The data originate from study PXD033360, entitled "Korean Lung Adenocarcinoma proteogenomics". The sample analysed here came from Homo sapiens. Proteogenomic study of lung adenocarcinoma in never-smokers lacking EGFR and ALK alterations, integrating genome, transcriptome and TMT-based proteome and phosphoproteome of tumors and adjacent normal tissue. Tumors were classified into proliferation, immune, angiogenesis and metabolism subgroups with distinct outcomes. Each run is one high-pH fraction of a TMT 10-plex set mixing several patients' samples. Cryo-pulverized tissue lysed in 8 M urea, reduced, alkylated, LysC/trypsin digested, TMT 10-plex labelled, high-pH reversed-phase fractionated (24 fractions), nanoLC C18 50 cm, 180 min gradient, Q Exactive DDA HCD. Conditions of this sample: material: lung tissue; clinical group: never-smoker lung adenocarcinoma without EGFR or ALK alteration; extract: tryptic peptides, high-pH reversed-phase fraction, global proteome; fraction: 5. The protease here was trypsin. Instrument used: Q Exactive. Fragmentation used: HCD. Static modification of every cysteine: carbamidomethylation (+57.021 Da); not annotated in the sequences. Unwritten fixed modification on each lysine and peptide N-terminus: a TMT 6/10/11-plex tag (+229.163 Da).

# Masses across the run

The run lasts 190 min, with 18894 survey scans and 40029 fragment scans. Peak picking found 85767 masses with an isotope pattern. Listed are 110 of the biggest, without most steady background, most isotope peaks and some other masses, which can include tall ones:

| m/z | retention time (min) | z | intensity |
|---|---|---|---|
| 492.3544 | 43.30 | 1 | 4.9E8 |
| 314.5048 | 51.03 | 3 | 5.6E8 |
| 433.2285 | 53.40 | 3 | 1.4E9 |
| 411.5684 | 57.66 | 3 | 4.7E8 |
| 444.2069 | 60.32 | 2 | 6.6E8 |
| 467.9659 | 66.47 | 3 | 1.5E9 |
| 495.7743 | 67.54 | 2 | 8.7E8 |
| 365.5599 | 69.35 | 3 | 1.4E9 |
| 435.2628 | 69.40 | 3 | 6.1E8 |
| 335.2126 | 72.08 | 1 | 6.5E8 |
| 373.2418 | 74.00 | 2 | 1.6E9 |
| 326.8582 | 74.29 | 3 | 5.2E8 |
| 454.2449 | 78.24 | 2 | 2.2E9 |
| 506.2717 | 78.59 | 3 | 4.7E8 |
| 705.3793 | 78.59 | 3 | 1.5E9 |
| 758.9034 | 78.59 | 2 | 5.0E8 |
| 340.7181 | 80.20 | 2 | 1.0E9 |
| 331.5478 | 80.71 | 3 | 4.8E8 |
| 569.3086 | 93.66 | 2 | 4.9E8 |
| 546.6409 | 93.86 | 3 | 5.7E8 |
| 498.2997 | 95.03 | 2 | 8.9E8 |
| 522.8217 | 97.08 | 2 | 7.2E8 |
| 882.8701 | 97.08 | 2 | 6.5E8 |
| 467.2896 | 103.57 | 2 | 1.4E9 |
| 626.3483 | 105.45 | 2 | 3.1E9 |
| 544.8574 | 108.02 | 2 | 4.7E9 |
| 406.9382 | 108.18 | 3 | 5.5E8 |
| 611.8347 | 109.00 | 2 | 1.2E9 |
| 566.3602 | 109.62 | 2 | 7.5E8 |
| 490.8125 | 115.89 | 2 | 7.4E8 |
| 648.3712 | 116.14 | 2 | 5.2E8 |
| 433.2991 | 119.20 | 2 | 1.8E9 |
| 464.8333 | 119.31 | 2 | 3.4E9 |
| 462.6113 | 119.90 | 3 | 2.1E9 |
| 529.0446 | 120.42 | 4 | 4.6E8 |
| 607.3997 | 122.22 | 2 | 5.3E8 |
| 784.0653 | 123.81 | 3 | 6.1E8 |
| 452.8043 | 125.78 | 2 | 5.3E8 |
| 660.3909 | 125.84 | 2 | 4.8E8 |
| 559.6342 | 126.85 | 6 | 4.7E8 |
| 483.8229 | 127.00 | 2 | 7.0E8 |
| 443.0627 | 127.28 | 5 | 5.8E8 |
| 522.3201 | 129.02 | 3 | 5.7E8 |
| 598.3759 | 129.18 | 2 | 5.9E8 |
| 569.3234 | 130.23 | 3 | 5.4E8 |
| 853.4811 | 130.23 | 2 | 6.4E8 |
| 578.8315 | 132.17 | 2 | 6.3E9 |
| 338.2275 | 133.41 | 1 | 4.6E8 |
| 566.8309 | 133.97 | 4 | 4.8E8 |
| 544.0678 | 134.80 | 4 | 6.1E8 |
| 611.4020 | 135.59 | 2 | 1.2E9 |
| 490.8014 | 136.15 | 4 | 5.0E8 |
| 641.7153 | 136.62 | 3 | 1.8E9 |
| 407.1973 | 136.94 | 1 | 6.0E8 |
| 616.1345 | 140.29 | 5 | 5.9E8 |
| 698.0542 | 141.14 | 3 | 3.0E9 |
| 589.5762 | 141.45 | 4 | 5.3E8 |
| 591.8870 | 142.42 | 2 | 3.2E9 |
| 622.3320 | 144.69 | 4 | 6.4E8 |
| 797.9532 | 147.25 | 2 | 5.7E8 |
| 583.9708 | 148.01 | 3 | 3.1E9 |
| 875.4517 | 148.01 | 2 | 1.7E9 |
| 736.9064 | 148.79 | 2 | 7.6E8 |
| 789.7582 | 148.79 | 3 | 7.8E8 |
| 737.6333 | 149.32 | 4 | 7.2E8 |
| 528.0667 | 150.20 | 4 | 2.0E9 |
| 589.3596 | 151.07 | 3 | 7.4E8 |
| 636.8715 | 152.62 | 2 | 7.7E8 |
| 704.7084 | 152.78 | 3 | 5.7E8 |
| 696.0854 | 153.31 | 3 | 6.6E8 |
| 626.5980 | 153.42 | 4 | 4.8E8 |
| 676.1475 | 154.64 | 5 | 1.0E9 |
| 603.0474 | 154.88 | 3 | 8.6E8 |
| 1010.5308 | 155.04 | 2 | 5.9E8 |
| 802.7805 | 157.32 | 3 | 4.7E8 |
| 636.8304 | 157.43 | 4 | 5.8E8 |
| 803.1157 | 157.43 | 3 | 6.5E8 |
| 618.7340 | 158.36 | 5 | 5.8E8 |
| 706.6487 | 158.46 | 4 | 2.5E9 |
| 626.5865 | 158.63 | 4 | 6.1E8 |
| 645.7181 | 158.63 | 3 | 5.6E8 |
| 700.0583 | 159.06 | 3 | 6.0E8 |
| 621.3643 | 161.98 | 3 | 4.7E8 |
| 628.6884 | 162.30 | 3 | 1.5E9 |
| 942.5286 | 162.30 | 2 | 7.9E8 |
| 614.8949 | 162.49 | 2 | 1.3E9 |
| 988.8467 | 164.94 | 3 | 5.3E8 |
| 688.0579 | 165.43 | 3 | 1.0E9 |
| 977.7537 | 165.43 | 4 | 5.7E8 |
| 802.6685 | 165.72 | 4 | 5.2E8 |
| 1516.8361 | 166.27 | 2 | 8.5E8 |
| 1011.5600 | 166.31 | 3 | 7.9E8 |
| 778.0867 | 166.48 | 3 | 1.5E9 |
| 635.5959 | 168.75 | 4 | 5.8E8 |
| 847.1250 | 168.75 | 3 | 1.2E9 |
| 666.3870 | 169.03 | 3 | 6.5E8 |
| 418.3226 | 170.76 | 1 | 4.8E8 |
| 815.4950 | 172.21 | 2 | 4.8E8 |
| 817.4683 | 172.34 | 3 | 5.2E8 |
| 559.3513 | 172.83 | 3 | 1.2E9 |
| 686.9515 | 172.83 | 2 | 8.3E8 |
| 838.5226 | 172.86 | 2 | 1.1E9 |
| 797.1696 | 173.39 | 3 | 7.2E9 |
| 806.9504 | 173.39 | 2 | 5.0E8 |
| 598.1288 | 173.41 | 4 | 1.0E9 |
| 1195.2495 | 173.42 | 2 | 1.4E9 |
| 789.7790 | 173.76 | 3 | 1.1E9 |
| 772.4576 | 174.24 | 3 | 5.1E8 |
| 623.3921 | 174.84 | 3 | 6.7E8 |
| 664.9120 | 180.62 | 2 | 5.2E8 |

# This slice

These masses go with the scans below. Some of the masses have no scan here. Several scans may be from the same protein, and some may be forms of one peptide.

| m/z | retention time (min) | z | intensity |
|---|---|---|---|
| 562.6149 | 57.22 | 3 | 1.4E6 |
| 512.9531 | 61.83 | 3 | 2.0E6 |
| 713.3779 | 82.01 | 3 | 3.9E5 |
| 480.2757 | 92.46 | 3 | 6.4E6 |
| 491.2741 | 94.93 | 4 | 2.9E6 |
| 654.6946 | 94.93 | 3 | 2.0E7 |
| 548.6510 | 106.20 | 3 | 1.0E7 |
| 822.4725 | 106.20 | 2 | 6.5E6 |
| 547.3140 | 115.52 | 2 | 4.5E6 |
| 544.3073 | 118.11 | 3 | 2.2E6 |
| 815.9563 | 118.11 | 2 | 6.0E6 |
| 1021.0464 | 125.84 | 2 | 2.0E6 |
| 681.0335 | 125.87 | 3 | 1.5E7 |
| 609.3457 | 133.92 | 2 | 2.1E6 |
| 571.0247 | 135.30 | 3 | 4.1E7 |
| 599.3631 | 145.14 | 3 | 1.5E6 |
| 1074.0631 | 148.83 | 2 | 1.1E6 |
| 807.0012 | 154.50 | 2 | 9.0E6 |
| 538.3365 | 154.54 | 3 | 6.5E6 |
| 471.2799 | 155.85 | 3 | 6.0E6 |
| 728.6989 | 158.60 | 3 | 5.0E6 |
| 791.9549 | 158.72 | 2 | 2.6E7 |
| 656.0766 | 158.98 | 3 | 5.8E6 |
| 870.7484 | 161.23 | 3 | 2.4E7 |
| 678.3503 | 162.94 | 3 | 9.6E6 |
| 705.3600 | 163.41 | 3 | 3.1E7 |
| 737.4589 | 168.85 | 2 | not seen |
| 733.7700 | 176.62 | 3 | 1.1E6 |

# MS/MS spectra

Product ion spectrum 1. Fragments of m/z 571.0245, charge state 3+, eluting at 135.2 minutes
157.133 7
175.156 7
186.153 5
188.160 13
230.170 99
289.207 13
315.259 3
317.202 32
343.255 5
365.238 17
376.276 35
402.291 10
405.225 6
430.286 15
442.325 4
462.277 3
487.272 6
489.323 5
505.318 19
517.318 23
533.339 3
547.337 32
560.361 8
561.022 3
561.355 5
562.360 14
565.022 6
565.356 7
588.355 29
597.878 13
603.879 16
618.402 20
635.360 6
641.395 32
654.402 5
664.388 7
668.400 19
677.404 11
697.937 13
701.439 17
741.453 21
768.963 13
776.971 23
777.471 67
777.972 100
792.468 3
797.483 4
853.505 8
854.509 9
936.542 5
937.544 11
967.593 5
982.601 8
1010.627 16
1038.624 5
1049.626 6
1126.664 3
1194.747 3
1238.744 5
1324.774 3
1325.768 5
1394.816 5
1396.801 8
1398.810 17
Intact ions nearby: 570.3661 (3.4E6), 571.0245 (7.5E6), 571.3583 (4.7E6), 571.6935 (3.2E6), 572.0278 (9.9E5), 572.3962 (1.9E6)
First choice: not identified

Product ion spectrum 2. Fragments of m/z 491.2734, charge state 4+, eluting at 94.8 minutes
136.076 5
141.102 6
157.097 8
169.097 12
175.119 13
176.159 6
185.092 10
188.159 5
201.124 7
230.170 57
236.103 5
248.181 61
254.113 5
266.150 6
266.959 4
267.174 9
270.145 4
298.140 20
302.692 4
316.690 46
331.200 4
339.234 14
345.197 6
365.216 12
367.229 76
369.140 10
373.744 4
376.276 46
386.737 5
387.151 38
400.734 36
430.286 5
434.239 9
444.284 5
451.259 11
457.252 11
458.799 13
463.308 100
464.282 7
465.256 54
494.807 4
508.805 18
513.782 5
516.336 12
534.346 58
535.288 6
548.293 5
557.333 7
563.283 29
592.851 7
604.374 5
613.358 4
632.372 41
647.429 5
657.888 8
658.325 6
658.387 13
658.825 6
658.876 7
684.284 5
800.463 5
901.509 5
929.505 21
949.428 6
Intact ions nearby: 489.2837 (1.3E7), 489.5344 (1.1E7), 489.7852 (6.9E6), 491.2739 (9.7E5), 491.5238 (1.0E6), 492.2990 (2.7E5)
First choice: HPPAPAEPSSDLASK
Estimated probability: 99%
Alternatives: none
Source protein: Ribosome-binding protein 1 (RRBP1, Q9P2E9)
Peak identities: int(PA-CO) 141.102; int(PS-CO) 157.097; int(PA) 169.097; int(PS) 185.092; tag ion 230.170; int(PPA) 266.150; int(PAE) 298.140; b4^2+ 316.690; a1 339.234; b5^2+ 365.216; b1 367.229; y1 376.276; int(PSSD) 387.151; b6^2+ 400.734; int(PPAPA) 434.239; y2 463.308; b2 464.282; b7^2+ 465.256; b8^2+ 513.782; y3-H2O 516.336; y3 534.346; b9-H2O^2+ 548.293; int(PPAPAE) 563.283; a4 604.374; b4 632.372; y4 647.429; b11^2+ 658.325; b11^2+ isotope 658.825; b6 800.463; a7 901.509; b7 929.505

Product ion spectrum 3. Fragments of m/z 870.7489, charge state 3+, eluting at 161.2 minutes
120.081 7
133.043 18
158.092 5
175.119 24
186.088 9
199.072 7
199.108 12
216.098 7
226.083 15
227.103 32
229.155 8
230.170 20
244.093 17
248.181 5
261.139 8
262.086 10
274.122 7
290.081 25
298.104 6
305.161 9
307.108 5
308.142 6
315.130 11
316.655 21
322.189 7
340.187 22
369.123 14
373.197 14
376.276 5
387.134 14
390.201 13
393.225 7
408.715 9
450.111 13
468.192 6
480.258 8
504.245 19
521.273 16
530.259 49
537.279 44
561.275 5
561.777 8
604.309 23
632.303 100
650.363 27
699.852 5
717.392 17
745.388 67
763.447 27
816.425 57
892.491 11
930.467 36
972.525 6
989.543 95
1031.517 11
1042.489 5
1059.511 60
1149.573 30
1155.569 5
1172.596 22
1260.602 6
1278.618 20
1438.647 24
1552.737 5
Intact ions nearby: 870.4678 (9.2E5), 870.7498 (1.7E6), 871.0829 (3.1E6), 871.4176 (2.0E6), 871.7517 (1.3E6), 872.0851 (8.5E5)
First choice: CNQIANELCECPELLGSAFR
Estimated probability: 99%
Alternatives: none
Source protein: Glutamate--cysteine ligase catalytic subunit (GCLC, P48506)
Peak identities: immonium F 120.081; immonium C(cam) 133.043; y1-NH3 158.092; y1 175.119; int(AN) 186.088; int(PE-CO) 199.108; int(GSA) 216.098; int(NE-H2O) 226.083; int(PE) 227.103; tag ion 230.170; int(NE) 244.093; int(CE-CO) 262.086; int(LC) 274.122; int(CE) 290.081; y2-NH3 305.161; int(ANE) 315.130; y2 322.189; int(PEL) 340.187; int(ECP-H2O) 369.123; int(ECP) 387.134; b1 390.201; y3 393.225; int(CEC) 450.111; y4 480.258; b2 504.245; y5 537.279; a3 604.309; b3 632.303; y6 650.363; a4 717.392; b4 745.388; y7 763.447; b5 816.425; y8 892.491; b6 930.467; y9-NH3 972.525; y9 989.543; a7 1031.517; b7-NH3 1042.489; b7 1059.511; y10 1149.573; b8-NH3 1155.569; b8 1172.596; y11-H2O 1260.602; y11 1278.618; y12 1438.647

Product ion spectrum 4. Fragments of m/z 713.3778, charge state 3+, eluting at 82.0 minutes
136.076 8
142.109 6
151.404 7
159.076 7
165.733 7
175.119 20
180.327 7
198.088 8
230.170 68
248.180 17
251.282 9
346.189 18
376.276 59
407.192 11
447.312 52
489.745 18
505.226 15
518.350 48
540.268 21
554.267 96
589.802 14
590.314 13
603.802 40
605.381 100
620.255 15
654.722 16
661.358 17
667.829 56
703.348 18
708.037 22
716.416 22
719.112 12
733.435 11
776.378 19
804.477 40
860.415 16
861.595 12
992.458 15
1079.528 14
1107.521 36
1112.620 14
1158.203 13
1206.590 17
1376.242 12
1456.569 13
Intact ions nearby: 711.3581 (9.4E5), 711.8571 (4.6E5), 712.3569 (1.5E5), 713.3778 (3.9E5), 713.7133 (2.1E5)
First choice: SRW[+31.9898]ETGEVQAQSAAK
Estimated probability: 85%
Alternatives: none
Source protein: Lymphocyte-specific protein 1 (LSP1, P33241)
Peak identities: int(TG) 159.076; tag ion 230.170; b3^2+ 346.189; y1 376.276; y2 447.312; b6^2+ 489.745; y3 518.350; b7^2+ 554.267; b8^2+ 603.802; y4 605.381; b9^2+ 667.829; b10^2+ 703.348; y5-NH3 716.416; y5 733.435; y6 804.477; a7 1079.528; b7 1107.521; b8 1206.590

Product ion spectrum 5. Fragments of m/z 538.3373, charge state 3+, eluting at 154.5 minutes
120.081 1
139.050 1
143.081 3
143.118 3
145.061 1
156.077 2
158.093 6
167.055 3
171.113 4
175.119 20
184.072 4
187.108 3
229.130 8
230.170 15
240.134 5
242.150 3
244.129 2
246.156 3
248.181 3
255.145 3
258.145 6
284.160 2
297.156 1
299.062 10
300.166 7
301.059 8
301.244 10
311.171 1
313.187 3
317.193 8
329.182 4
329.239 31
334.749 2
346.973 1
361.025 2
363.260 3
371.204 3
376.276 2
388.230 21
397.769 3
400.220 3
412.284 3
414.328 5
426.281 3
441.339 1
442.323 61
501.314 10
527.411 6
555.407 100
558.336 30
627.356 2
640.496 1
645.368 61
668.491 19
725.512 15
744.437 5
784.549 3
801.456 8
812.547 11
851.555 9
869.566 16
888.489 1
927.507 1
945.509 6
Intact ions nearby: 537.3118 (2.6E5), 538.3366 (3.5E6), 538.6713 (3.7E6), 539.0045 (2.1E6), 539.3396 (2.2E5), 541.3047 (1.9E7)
First choice: VIIIGSGVSGLAAAR
Estimated probability: 99%
Alternatives: none
Source protein: Lysine-specific histone demethylase 1A (KDM1A, O60341)
Peak identities: int(AA) 143.081; int(IG-CO) 143.118; int(GS) 145.061; y1-NH3 158.093; int(IG) 171.113; y1 175.119; int(VS) 187.108; y2-NH3 229.130; tag ion 230.170; int(IGS-H2O) 240.134; int(GLA) 242.150; int(SGV) 244.129; y2 246.156; int(IGS) 258.145; y3-NH3 300.166; a1 301.244; int(GLAA) 313.187; y3 317.193; int(SGLA) 329.182; b1 329.239; y4-NH3 371.204; y4 388.230; a2 414.328; b2 442.323; y5 501.314; a3 527.411; b3 555.407; y6 558.336; y7-H2O 627.356; a4 640.496; y7 645.368; b4 668.491; b5 725.512; y8 744.437; a6 784.549; y9 801.456; b6 812.547; b7-H2O 851.555; b7 869.566; y10 888.489; y11-H2O 927.507; y11 945.509

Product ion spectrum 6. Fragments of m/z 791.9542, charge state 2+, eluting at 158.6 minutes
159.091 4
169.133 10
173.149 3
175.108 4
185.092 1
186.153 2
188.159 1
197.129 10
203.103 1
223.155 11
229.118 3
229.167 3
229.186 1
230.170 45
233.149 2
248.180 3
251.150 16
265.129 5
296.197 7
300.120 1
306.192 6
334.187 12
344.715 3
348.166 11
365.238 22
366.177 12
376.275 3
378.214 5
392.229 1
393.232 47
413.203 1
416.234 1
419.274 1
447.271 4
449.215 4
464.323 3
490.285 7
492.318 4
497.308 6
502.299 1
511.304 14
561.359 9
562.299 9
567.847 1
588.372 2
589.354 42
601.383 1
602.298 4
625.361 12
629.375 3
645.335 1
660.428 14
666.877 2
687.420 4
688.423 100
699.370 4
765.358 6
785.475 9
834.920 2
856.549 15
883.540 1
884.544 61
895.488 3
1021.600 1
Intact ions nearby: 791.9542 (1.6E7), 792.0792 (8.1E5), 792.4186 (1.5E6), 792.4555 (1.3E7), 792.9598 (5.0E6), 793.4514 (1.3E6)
First choice: YPVVPVHLDTTI
Estimated probability: 99%
Alternatives: none
Source protein: Eosinophil cationic protein (RNASE3, P12724)
Peak identities: int(PV-CO) 169.133; int(TT-CO) 175.108; int(TT-H2O) 185.092; int(PV) 197.129; int(TT) 203.103; int(HL-CO) 223.155; int(LD) 229.118; tag ion 230.170; y2 233.149; int(HL) 251.150; int(PVV) 296.197; int(PVH) 334.187; a1 365.238; int(HLD) 366.177; b1 393.232; int(PVHL) 447.271; b2 490.285; int(PVVPV) 492.318; b7-H2O^2+ 502.299; b7^2+ 511.304; a3 561.359; int(PVHLD) 562.299; b8^2+ 567.847; b3 589.354; b9^2+ 625.361; int(PVVPVH) 629.375; a4 660.428; b10-H2O^2+ 666.877; b4 688.423; y6 699.370; b5 785.475; a6 856.549; b6 884.544; y8 895.488; b7 1021.600

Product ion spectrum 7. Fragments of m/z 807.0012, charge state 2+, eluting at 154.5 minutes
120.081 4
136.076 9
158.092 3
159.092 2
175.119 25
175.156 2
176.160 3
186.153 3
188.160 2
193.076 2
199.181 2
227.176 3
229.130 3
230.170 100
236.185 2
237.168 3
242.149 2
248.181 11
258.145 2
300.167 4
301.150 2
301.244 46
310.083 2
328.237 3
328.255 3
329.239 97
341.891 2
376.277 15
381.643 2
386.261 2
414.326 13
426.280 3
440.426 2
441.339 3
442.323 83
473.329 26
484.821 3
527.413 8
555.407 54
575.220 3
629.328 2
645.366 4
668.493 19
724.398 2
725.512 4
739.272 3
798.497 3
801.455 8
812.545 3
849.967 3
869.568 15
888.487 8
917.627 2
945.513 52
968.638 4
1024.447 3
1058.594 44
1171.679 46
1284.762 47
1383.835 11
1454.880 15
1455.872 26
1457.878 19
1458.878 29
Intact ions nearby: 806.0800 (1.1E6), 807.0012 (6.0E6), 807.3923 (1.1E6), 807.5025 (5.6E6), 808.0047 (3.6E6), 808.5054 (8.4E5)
The same neutral mass as scan 5, at another charge and at about the same time. The peaks in common include that scan's b5, b6, b7, y1, y7, y9, y10 and y11.
First choice: VIIIGSGVSGLAAAR
Estimated probability: 99%
Alternatives: none
Source protein: Lysine-specific histone demethylase 1A (KDM1A, O60341)
Peak identities: y1-NH3 158.092; y1 175.119; int(II-CO) 199.181; int(II) 227.176; y2-NH3 229.130; tag ion 230.170; int(GLA) 242.149; int(IGS) 258.145; y3-NH3 300.167; int(GSGV) 301.150; a1 301.244; b1 329.239; a2 414.326; b2 442.323; a3 527.413; b3 555.407; y7 645.366; b4 668.493; b5 725.512; y9 801.455; b6 812.545; b7 869.568; y10 888.487; y11 945.513; b8 968.638; y12 1058.594; y13 1171.679; y14 1284.762

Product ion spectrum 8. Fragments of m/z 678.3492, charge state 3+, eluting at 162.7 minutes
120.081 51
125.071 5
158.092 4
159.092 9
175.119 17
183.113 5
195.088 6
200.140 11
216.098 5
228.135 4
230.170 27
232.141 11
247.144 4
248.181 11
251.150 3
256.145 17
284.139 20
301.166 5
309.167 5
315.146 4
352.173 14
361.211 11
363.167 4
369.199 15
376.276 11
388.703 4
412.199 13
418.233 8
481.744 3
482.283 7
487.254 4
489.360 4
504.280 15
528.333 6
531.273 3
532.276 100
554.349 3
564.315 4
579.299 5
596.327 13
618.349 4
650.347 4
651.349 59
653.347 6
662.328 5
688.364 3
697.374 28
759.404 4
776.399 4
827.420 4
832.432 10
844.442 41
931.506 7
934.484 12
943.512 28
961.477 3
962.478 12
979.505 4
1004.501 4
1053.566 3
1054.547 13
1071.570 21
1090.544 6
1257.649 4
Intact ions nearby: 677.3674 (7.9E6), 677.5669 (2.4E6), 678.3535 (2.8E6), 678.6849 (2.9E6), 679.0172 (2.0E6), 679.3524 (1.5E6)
First choice: MGNFPWQVFTNIHGR
Estimated probability: 99%
Alternatives: none
Source protein: Complement C1r subcomponent (C1R, P00736)
Peak identities: immonium F 120.081; y1-NH3 158.092; immonium W 159.092; y1 175.119; int(HG) 195.088; int(QV-CO) 200.140; int(TN) 216.098; int(QV) 228.135; tag ion 230.170; y2 232.141; int(VF) 247.144; int(IH) 251.150; int(PW-CO) 256.145; int(PW) 284.139; int(WQ) 315.146; y3-NH3 352.173; b1 361.211; int(FTN) 363.167; y3 369.199; int(PWQ) 412.199; b2 418.233; y4 482.283; a3 504.280; b3 532.276; y5-NH3 579.299; y5 596.327; y6 697.374; b5 776.399; y7-NH3 827.420; y7 844.442; a6 934.484; y8 943.512; b6 962.478; y9-H2O 1053.566; y9-NH3 1054.547; y9 1071.570; b7 1090.544; y10 1257.649

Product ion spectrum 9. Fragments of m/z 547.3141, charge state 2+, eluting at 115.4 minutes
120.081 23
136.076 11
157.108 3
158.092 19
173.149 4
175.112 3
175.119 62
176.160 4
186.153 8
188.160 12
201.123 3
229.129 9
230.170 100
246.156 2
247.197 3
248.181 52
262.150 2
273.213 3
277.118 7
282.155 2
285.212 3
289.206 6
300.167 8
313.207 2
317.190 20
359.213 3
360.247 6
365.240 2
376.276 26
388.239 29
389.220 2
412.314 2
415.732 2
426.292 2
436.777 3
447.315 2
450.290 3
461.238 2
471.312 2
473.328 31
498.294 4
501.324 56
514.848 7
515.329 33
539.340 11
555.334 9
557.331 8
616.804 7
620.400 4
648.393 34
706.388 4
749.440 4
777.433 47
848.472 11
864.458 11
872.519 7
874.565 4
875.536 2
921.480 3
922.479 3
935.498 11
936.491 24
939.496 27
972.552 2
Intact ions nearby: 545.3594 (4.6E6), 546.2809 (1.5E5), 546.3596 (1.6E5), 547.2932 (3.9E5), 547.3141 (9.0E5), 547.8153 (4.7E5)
First choice: SALFEAAR
Estimated probability: 99%
Alternatives: none
Source protein: Huntingtin (HTT, P42858)
Peak identities: immonium F 120.081; y1-H2O 157.108; y1-NH3 158.092; y1 175.119; y2-NH3 229.129; tag ion 230.170; y2 246.156; int(FE) 277.118; a1 289.206; y3-NH3 300.167; y3 317.190; a2 360.247; b2 388.239; y7^2+ 389.220; int(ALFE) 461.238; a3 473.328; b3 501.324; a4 620.400; b4 648.393; y6 706.388; a5 749.440; b5 777.433; b6 848.472

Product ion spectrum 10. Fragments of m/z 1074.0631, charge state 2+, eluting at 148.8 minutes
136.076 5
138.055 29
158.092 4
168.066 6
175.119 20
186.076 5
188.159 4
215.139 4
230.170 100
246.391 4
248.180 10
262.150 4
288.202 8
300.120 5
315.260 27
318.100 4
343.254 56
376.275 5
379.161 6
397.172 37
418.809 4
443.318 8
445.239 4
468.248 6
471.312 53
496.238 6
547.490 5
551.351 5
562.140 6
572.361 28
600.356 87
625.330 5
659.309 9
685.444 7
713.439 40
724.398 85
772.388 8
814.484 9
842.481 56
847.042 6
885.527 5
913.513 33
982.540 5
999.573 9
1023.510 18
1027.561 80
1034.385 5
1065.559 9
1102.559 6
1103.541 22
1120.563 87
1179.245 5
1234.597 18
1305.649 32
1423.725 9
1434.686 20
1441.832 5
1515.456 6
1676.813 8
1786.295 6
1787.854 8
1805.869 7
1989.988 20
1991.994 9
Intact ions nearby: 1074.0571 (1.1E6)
First choice: LQELEANPPSDVYLSSR
Estimated probability: 99%
Alternatives: none
Source protein: Lysine-specific histone demethylase 1A (KDM1A, O60341)
Peak identities: immonium Y 136.076; y1-NH3 158.092; y1 175.119; tag ion 230.170; y2 262.150; int(PSD) 300.120; a1 315.260; b1 343.254; int(PPSD) 397.172; a2 443.318; y4-NH3 445.239; b2 471.312; int(PPSDV) 496.238; a3 572.361; b3 600.356; y5 625.330; a4 685.444; b4 713.439; y6 724.398; a5 814.484; b5 842.481; a6 885.527; b6 913.513; a7 999.573; y9 1023.510; b7 1027.561; y10-H2O 1102.559; y10-NH3 1103.541; y10 1120.563; y11 1234.597; y12 1305.649; b11 1423.725; y13 1434.686; y15 1676.813; y16-NH3 1787.854

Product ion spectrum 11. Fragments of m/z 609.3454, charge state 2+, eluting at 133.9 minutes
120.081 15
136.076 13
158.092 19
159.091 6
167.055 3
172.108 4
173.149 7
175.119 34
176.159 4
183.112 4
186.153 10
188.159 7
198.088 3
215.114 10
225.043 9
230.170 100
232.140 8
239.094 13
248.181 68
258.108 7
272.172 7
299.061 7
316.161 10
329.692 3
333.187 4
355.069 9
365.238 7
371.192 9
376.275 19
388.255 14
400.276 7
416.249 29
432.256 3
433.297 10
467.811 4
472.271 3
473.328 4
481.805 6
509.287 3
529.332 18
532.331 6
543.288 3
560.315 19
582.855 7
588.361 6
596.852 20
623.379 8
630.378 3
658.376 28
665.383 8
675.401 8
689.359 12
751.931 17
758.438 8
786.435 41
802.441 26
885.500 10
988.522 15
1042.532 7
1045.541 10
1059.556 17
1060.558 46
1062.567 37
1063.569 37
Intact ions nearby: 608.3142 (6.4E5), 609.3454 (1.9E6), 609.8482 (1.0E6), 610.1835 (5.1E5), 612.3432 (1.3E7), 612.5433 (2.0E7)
First choice: WIEQVTGR
Estimated probability: 99%
Alternatives: none
Source protein: LIM and calponin homology domains-containing protein 1 (LIMCH1, Q9UPQ0)
Peak identities: y1-NH3 158.092; immonium W 159.091; y1 175.119; y2-NH3 215.114; tag ion 230.170; y2 232.140; y3-NH3 316.161; y3 333.187; int(IEQ) 371.192; a1 388.255; b1 416.249; y4 432.256; b2 529.332; y5-NH3 543.288; y5 560.315; a3 630.378; b3 658.376; y6 689.359; a4 758.438; b4 786.435; y7 802.441; b5 885.500

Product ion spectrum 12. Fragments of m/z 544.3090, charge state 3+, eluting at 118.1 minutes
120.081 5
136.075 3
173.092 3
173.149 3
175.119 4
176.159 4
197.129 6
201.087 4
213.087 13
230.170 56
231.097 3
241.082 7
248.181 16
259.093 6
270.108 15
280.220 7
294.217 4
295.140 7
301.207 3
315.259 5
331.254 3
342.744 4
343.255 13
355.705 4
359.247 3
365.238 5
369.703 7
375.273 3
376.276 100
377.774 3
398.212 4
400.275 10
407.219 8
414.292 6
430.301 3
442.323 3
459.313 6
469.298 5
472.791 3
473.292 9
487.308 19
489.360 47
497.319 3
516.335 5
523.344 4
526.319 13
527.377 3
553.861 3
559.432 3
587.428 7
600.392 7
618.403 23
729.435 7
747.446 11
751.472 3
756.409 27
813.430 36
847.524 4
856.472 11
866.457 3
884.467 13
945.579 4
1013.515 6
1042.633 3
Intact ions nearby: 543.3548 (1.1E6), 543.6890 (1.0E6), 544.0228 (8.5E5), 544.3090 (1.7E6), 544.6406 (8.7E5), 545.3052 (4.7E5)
First choice: LGSGPDGAEEIK
Estimated probability: 99%
Alternatives: none
Source protein: Ribosomal protein S6 kinase alpha-1 (RPS6KA1, Q15418)
Peak identities: int(AE-CO) 173.092; int(AE) 201.087; int(PD) 213.087; tag ion 230.170; int(EE-CO) 231.097; int(EE-H2O) 241.082; int(EE) 259.093; int(GPD) 270.108; a1 315.259; b1 343.255; y1-NH3 359.247; y1 376.276; b2 400.275; a3 459.313; b3-H2O 469.298; b3 487.308; y2 489.360; b4-H2O 526.319; y3-H2O 600.392; y3 618.403; y4-H2O 729.435; y4 747.446; b6 756.409; b7 813.430; a8 856.472; b8-H2O 866.457; b8 884.467; b9 1013.515

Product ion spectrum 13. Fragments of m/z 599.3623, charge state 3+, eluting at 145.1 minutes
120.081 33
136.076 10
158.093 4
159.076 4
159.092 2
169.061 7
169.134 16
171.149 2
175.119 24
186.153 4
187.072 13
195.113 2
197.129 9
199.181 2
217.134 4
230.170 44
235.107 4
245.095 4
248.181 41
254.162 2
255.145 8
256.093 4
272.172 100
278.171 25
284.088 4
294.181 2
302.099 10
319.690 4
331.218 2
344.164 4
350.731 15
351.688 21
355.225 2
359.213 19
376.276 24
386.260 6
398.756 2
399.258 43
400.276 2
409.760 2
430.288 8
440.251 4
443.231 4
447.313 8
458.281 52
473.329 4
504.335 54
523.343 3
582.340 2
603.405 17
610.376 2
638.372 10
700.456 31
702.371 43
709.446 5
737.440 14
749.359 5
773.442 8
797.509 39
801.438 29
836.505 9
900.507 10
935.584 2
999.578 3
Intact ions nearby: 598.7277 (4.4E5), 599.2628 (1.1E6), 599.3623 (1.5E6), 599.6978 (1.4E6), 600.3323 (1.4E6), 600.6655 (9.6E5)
First choice: EVPM[+15.9949]VVVPPVGAK
Estimated probability: 99%
Alternatives: none
Source protein: Ribosome-binding protein 1 (RRBP1, Q9P2E9)
Peak identities: int(VP-CO) 169.134; int(PP) 195.113; int(VP) 197.129; tag ion 230.170; int(PM[+15.9949]) 245.095; int(VPP) 294.181; a1 331.218; int(VPM[+15.9949]) 344.164; y5^2+ 350.731; b1 359.213; y1 376.276; y6^2+ 399.258; a2 430.288; int(VPM[+15.9949]V) 443.231; y2 447.313; b2 458.281; y3 504.335; y4 603.405; b4-CH4SO 638.372; y5 700.456; b4 702.371; b5-CH4SO 737.440; a5 773.442; y6 797.509; b5 801.438; b6-CH4SO 836.505; b6 900.507; b7-CH4SO 935.584; b7 999.578

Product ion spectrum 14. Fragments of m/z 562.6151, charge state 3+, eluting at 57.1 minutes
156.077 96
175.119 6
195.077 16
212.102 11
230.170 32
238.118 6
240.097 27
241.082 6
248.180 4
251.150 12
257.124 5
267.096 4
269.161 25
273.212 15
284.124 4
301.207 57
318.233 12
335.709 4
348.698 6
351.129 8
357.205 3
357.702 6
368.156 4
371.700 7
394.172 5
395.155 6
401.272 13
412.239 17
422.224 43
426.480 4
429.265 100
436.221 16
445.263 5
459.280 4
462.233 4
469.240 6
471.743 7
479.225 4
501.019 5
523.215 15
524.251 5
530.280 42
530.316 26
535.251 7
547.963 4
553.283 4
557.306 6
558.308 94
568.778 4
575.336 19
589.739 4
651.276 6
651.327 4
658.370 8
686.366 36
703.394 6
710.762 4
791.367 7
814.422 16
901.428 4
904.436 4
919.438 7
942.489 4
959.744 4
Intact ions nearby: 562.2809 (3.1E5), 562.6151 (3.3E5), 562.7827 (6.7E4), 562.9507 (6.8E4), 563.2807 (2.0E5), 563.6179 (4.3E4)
First choice: AQEQQQQM[+15.9949]AELH
Estimated probability: 90%
Alternatives: none
Source protein: Ribosome-binding protein 1 (RRBP1, Q9P2E9)
Peak identities: y1 156.077; tag ion 230.170; y2-H2O 251.150; int(QQ) 257.124; y2 269.161; a1 273.212; b1 301.207; a2 401.272; b2-NH3 412.239; b2 429.265; y4 469.240; a3 530.316; b3 558.308; a4 658.370; b4 686.366; b5 814.422; b6 942.489

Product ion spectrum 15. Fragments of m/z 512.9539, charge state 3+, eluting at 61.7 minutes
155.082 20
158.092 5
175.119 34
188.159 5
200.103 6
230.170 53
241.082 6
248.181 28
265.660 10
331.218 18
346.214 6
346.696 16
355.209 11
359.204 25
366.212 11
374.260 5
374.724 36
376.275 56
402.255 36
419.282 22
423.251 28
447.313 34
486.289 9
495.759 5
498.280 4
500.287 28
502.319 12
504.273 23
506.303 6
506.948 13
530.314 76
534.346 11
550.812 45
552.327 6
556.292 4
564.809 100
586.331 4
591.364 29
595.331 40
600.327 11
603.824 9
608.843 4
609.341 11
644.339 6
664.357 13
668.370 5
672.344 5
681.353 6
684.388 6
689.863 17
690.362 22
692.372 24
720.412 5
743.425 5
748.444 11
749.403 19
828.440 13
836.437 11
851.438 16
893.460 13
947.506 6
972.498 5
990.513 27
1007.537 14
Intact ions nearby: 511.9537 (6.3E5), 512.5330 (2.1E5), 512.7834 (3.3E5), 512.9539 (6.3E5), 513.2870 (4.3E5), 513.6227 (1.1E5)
First choice: TAQPGSGPPRPSR
Estimated probability: 99%
Alternatives: none
Source protein: Monocarboxylate transporter 4 (SLC16A3, O15427)
Peak identities: y1-NH3 158.092; y1 175.119; tag ion 230.170; b1 331.218; y6-NH3^2+ 346.696; y6^2+ 355.209; y3 359.204; a2 374.260; b2 402.255; y10-NH3^2+ 495.759; y4-NH3 498.280; a3 502.319; y10^2+ 504.273; p-H2O^3+ 506.948; b3 530.314; y5-NH3 595.331; y12^2+ 603.824; b5 684.388; y7-NH3 749.403; b7 828.440; y8-NH3 836.437; y9-NH3 893.460; y10-NH3 990.513; y10 1007.537

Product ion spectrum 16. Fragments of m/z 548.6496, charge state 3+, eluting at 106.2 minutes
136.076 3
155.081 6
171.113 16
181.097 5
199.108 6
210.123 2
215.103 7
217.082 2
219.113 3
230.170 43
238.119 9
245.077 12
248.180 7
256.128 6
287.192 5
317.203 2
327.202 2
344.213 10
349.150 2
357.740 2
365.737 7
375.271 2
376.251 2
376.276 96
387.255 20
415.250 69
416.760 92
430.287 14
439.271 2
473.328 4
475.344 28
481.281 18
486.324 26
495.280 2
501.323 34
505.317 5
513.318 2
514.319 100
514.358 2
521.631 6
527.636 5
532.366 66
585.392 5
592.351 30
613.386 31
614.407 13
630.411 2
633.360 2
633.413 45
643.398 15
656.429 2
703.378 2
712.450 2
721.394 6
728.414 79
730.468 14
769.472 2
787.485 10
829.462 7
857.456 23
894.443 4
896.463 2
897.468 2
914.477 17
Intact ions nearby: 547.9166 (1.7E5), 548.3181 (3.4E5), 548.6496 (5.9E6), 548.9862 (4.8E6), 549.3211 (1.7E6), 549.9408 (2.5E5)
First choice: GGAVVDEGPTGVK
Estimated probability: 99%
Alternatives: none
Source protein: Monocarboxylate transporter 4 (SLC16A3, O15427)
Peak identities: int(GP) 155.081; int(AV) 171.113; int(PT-H2O) 181.097; int(PT) 199.108; int(VD) 215.103; int(DE-CO) 217.082; tag ion 230.170; int(GPT-H2O) 238.119; int(DE) 245.077; int(GPT) 256.128; b1 287.192; int(GAVV) 327.202; b2 344.213; y5^2+ 365.737; y1 376.276; a3 387.255; b3 415.250; y2 475.344; a4 486.324; b4 514.319; y3-H2O 514.358; y3 532.366; a5 585.392; b5 613.386; y4 633.413; y5-H2O 712.450; b6 728.414; y5 730.468; y6-H2O 769.472; y6 787.485; a7 829.462; b7 857.456; b8-H2O 896.463; b8 914.477

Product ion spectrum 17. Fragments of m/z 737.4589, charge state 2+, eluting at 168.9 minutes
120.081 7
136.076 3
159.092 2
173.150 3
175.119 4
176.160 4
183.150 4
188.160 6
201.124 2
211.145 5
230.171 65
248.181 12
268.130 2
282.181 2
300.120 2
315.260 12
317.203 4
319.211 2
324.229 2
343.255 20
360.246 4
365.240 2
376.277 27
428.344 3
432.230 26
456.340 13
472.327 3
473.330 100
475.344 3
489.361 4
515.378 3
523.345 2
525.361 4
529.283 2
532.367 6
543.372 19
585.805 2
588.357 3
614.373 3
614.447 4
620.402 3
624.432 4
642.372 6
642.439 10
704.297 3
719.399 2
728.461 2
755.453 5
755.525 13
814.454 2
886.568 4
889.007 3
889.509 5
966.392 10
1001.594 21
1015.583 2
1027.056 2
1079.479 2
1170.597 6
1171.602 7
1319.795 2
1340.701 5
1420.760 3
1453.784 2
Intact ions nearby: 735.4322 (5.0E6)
First choice: LLSVLMDPK
Estimated probability: 99%
Alternatives: none
Source protein: Rho GTPase-activating protein 26 (ARHGAP26, Q9UNA1)
Peak identities: int(LS) 201.124; tag ion 230.171; a1 315.260; b1 343.255; y1 376.277; a2 428.344; b2 456.340; y2 473.330; a3 515.378; b3-H2O 525.361; b3 543.372; y3 588.357; a4 614.447; b4-H2O 624.432; b4 642.439; y4 719.399; p-H2O^2+ 728.461; b5 755.525; b6 886.568; b7 1001.594

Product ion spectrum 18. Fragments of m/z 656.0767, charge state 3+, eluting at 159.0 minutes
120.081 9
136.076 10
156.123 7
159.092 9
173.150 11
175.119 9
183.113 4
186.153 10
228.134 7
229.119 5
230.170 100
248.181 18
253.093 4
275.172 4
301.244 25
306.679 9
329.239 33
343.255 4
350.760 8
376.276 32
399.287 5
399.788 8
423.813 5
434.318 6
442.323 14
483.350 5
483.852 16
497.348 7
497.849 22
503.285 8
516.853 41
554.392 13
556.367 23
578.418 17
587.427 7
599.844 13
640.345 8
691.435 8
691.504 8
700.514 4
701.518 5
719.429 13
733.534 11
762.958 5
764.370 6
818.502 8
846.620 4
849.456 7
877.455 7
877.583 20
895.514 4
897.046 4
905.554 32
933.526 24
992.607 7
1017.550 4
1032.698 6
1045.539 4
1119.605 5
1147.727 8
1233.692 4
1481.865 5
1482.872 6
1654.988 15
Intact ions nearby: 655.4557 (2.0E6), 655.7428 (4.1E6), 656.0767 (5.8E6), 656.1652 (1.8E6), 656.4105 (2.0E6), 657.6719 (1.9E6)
First choice: VLNYVDWIKK via the M+1 peak
Estimated probability: 99%
Alternatives: none
Source protein: Complement C1r subcomponent (C1R, P00736)
Peak identities: immonium Y 136.076; immonium W 159.092; tag ion 230.170; a1 301.244; b1 329.239; y1 376.276; y3^2+ 423.813; b2 442.323; y4^2+ 516.853; b3 556.367; a4 691.435; b4 719.429; y2 733.534; b5 818.502; y3 846.620; b6 933.526; y4 1032.698; b7 1119.605; y5 1147.727

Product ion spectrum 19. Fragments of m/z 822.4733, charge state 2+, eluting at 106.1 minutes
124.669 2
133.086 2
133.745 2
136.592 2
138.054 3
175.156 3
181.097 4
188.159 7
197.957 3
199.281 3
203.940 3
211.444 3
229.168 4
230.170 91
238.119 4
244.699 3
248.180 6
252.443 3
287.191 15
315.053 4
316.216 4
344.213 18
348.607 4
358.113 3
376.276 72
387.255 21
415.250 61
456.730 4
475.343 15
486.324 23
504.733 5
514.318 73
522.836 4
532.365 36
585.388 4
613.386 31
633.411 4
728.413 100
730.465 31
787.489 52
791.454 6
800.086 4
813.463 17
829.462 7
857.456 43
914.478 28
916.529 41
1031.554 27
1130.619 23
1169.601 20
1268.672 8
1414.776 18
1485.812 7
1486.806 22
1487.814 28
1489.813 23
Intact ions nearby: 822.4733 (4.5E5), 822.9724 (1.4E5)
Same neutral mass as scan 16, in a different charge state and at about the same time. The peaks in common include scan 16's b7, b8, y1, y2, y3, y4, y5 and y6.
First choice: GGAVVDEGPTGVK
Estimated probability: 99%
Alternatives: none
Source protein: Monocarboxylate transporter 4 (SLC16A3, O15427)
Peak identities: tag ion 230.170; b1 287.191; a2 316.216; b2 344.213; y1 376.276; a3 387.255; b3 415.250; y2 475.343; a4 486.324; b4 514.318; y3 532.365; a5 585.388; b5 613.386; y4 633.411; b6 728.413; y5 730.465; y6 787.489; p-H2O^2+ 813.463; a7 829.462; b7 857.456; b8 914.478; y7 916.529; y8 1031.554; y9 1130.619; b11 1169.601; b12 1268.672

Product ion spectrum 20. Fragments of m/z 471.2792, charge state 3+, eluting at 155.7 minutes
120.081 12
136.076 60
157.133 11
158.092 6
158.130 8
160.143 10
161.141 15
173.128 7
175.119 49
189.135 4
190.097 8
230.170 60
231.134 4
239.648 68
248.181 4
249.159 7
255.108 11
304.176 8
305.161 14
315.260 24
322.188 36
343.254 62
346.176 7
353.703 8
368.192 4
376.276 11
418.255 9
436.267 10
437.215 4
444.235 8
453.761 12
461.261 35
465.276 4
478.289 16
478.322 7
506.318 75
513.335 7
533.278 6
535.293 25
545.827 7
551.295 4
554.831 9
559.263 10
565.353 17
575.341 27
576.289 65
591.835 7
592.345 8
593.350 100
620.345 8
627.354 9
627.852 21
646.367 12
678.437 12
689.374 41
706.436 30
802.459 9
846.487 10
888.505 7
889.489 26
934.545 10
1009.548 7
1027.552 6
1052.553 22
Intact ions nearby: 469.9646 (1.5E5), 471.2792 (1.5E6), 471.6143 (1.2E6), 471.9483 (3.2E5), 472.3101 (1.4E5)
First choice: LYSLLDRFR
Estimated probability: 99%
Alternatives: none
Source protein: Huntingtin (HTT, P42858)
Peak identities: immonium F 120.081; immonium Y 136.076; y1-NH3 158.092; y1 175.119; tag ion 230.170; y3-NH3^2+ 231.134; y3^2+ 239.648; y2-H2O 304.176; y2-NH3 305.161; a1 315.260; y2 322.188; b1 343.254; y5^2+ 353.703; y7^2+ 453.761; y3-NH3 461.261; p-H2O^3+ 465.276; y3 478.289; a2 478.322; b2 506.318; y8^2+ 535.293; b7^2+ 545.827; a3 565.353; b3-H2O 575.341; y4-NH3 576.289; b3 593.350; a4 678.437; y5-NH3 689.374; b4 706.436; y6-NH3 802.459; y7-H2O 888.505; y7-NH3 889.489; b6 934.545; y8-NH3 1052.553

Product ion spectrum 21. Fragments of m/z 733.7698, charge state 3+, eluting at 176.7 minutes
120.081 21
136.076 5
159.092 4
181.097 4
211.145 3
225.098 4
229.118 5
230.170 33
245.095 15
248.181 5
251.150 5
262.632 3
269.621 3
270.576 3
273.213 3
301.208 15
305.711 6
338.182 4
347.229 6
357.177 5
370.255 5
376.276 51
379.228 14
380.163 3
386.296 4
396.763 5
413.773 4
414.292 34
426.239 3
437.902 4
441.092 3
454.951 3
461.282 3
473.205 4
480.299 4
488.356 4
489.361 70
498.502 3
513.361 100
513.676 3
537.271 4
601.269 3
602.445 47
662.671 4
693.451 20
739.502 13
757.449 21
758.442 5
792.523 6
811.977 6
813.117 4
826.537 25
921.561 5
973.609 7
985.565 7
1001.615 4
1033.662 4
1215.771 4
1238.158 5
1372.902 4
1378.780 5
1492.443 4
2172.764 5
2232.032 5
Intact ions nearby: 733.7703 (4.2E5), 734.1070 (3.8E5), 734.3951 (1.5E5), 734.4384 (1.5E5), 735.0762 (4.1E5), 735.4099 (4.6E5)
First choice: ALVPM[+15.9949]VEQLFSHLLK
Estimated probability: 99%
Alternatives: none
Source protein: Huntingtin (HTT, P42858)
Peak identities: immonium F 120.081; int(SH) 225.098; int(VE) 229.118; tag ion 230.170; int(PM[+15.9949]) 245.095; int(HL) 251.150; a1 273.213; b1 301.208; int(SHL) 338.182; int(VEQ) 357.177; y4^2+ 370.255; y1 376.276; a2 386.296; y5^2+ 413.773; b2 414.292; int(PM[+15.9949]VE) 473.205; y2 489.361; b3 513.361; int(PM[+15.9949]VEQ) 601.269; y3 602.445; b5-CH4SO 693.451; y4 739.502; b5 757.449; b6-CH4SO 792.523; y5 826.537; b7-CH4SO 921.561; y6 973.609; b7 985.565

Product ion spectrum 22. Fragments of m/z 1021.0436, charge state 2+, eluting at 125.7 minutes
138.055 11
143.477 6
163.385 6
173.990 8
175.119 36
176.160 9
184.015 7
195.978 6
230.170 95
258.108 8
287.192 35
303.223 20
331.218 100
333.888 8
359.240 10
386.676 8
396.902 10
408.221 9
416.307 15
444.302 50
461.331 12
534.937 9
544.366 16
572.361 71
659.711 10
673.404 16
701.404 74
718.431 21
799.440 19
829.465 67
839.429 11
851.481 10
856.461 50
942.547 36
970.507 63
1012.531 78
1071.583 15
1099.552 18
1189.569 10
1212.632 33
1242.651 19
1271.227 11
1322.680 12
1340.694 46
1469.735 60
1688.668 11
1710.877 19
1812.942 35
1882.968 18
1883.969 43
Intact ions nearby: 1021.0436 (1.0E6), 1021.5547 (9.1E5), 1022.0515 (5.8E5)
First choice: TLQEQLENGPNTQLAR
Estimated probability: 99%
Alternatives: none
Source protein: Ribosome-binding protein 1 (RRBP1, Q9P2E9)
Peak identities: y1 175.119; tag ion 230.170; int(QE) 258.108; a1 303.223; b1 331.218; y3 359.240; a2 416.307; b2 444.302; a3 544.366; b3 572.361; a4 673.404; b4 701.404; y7 799.440; b5 829.465; y8 856.461; b6 942.547; y9 970.507; p-NH3^2+ 1012.531; b7 1071.583; y10 1099.552; y11 1212.632; b9 1242.651; b10-NH3 1322.680; y12 1340.694; y13 1469.735; y15 1710.877

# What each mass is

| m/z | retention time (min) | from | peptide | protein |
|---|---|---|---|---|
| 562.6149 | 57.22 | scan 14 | AQEQQQQM[+15.9949]AELH | RRBP1 |
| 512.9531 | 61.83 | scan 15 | TAQPGSGPPRPSR | SLC16A3 |
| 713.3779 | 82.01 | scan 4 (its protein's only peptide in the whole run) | SRW[+31.9898]ETGEVQAQSAAK | LSP1 (rests on one peptide) |
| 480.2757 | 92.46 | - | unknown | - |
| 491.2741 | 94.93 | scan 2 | HPPAPAEPSSDLASK | RRBP1 |
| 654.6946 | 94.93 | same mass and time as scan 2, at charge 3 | HPPAPAEPSSDLASK | RRBP1 |
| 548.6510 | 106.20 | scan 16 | GGAVVDEGPTGVK | SLC16A3 |
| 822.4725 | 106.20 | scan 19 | GGAVVDEGPTGVK | SLC16A3 |
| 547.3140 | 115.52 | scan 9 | SALFEAAR | HTT |
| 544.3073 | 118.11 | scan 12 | LGSGPDGAEEIK | RPS6KA1 |
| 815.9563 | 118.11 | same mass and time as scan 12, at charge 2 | LGSGPDGAEEIK | RPS6KA1 |
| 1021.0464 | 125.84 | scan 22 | TLQEQLENGPNTQLAR | RRBP1 |
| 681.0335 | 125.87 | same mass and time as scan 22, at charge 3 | TLQEQLENGPNTQLAR | RRBP1 |
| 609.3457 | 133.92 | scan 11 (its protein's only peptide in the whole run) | WIEQVTGR | LIMCH1 (rests on one peptide) |
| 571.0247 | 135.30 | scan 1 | unknown | - |
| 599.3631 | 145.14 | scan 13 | EVPM[+15.9949]VVVPPVGAK | RRBP1 |
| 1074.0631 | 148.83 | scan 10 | LQELEANPPSDVYLSSR | KDM1A |
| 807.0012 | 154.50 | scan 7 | VIIIGSGVSGLAAAR | KDM1A |
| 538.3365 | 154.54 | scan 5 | VIIIGSGVSGLAAAR | KDM1A |
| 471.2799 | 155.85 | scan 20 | LYSLLDRFR | HTT |
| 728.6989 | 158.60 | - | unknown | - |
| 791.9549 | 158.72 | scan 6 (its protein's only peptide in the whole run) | YPVVPVHLDTTI | RNASE3 (rests on one peptide) |
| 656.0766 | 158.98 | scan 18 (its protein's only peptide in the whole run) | VLNYVDWIKK via the M+1 peak | C1R (rests on one peptide) |
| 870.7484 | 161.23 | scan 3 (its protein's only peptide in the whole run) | CNQIANELCECPELLGSAFR | GCLC (rests on one peptide) |
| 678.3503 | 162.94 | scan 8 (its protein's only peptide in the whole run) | MGNFPWQVFTNIHGR | C1R (rests on one peptide) |
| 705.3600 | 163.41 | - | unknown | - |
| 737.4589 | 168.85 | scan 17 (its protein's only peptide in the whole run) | LLSVLMDPK | ARHGAP26 (rests on one peptide) |
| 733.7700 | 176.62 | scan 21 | ALVPM[+15.9949]VEQLFSHLLK | HTT |

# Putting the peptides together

- Scans 2, 13, 14 and 22: 4 peptides of Ribosome-binding protein 1 (RRBP1, Q9P2E9). These scans cover residues 176-188, 782-797, 908-919 and 1099-1113 of its 1410 residues.
- Scans 5, 7 and 10: 2 peptides of Lysine-specific histone demethylase 1A (KDM1A, O60341). These scans cover residues 281-295 and 508-524 of its 852 residues.
- Scans 8 and 18: 2 peptides of Complement C1r subcomponent (C1R, P00736). These scans cover residues 472-486 and 690-699 of its 705 residues.
- Scans 9, 20 and 21: 3 peptides of Huntingtin (HTT, P42858). These scans cover residues 1133-1147, 2055-2063 and 2162-2169 of its 3142 residues.
- Scans 15, 16 and 19: 2 peptides of Monocarboxylate transporter 4 (SLC16A3, O15427). These scans cover residues 2-14 and 203-215 of its 465 residues.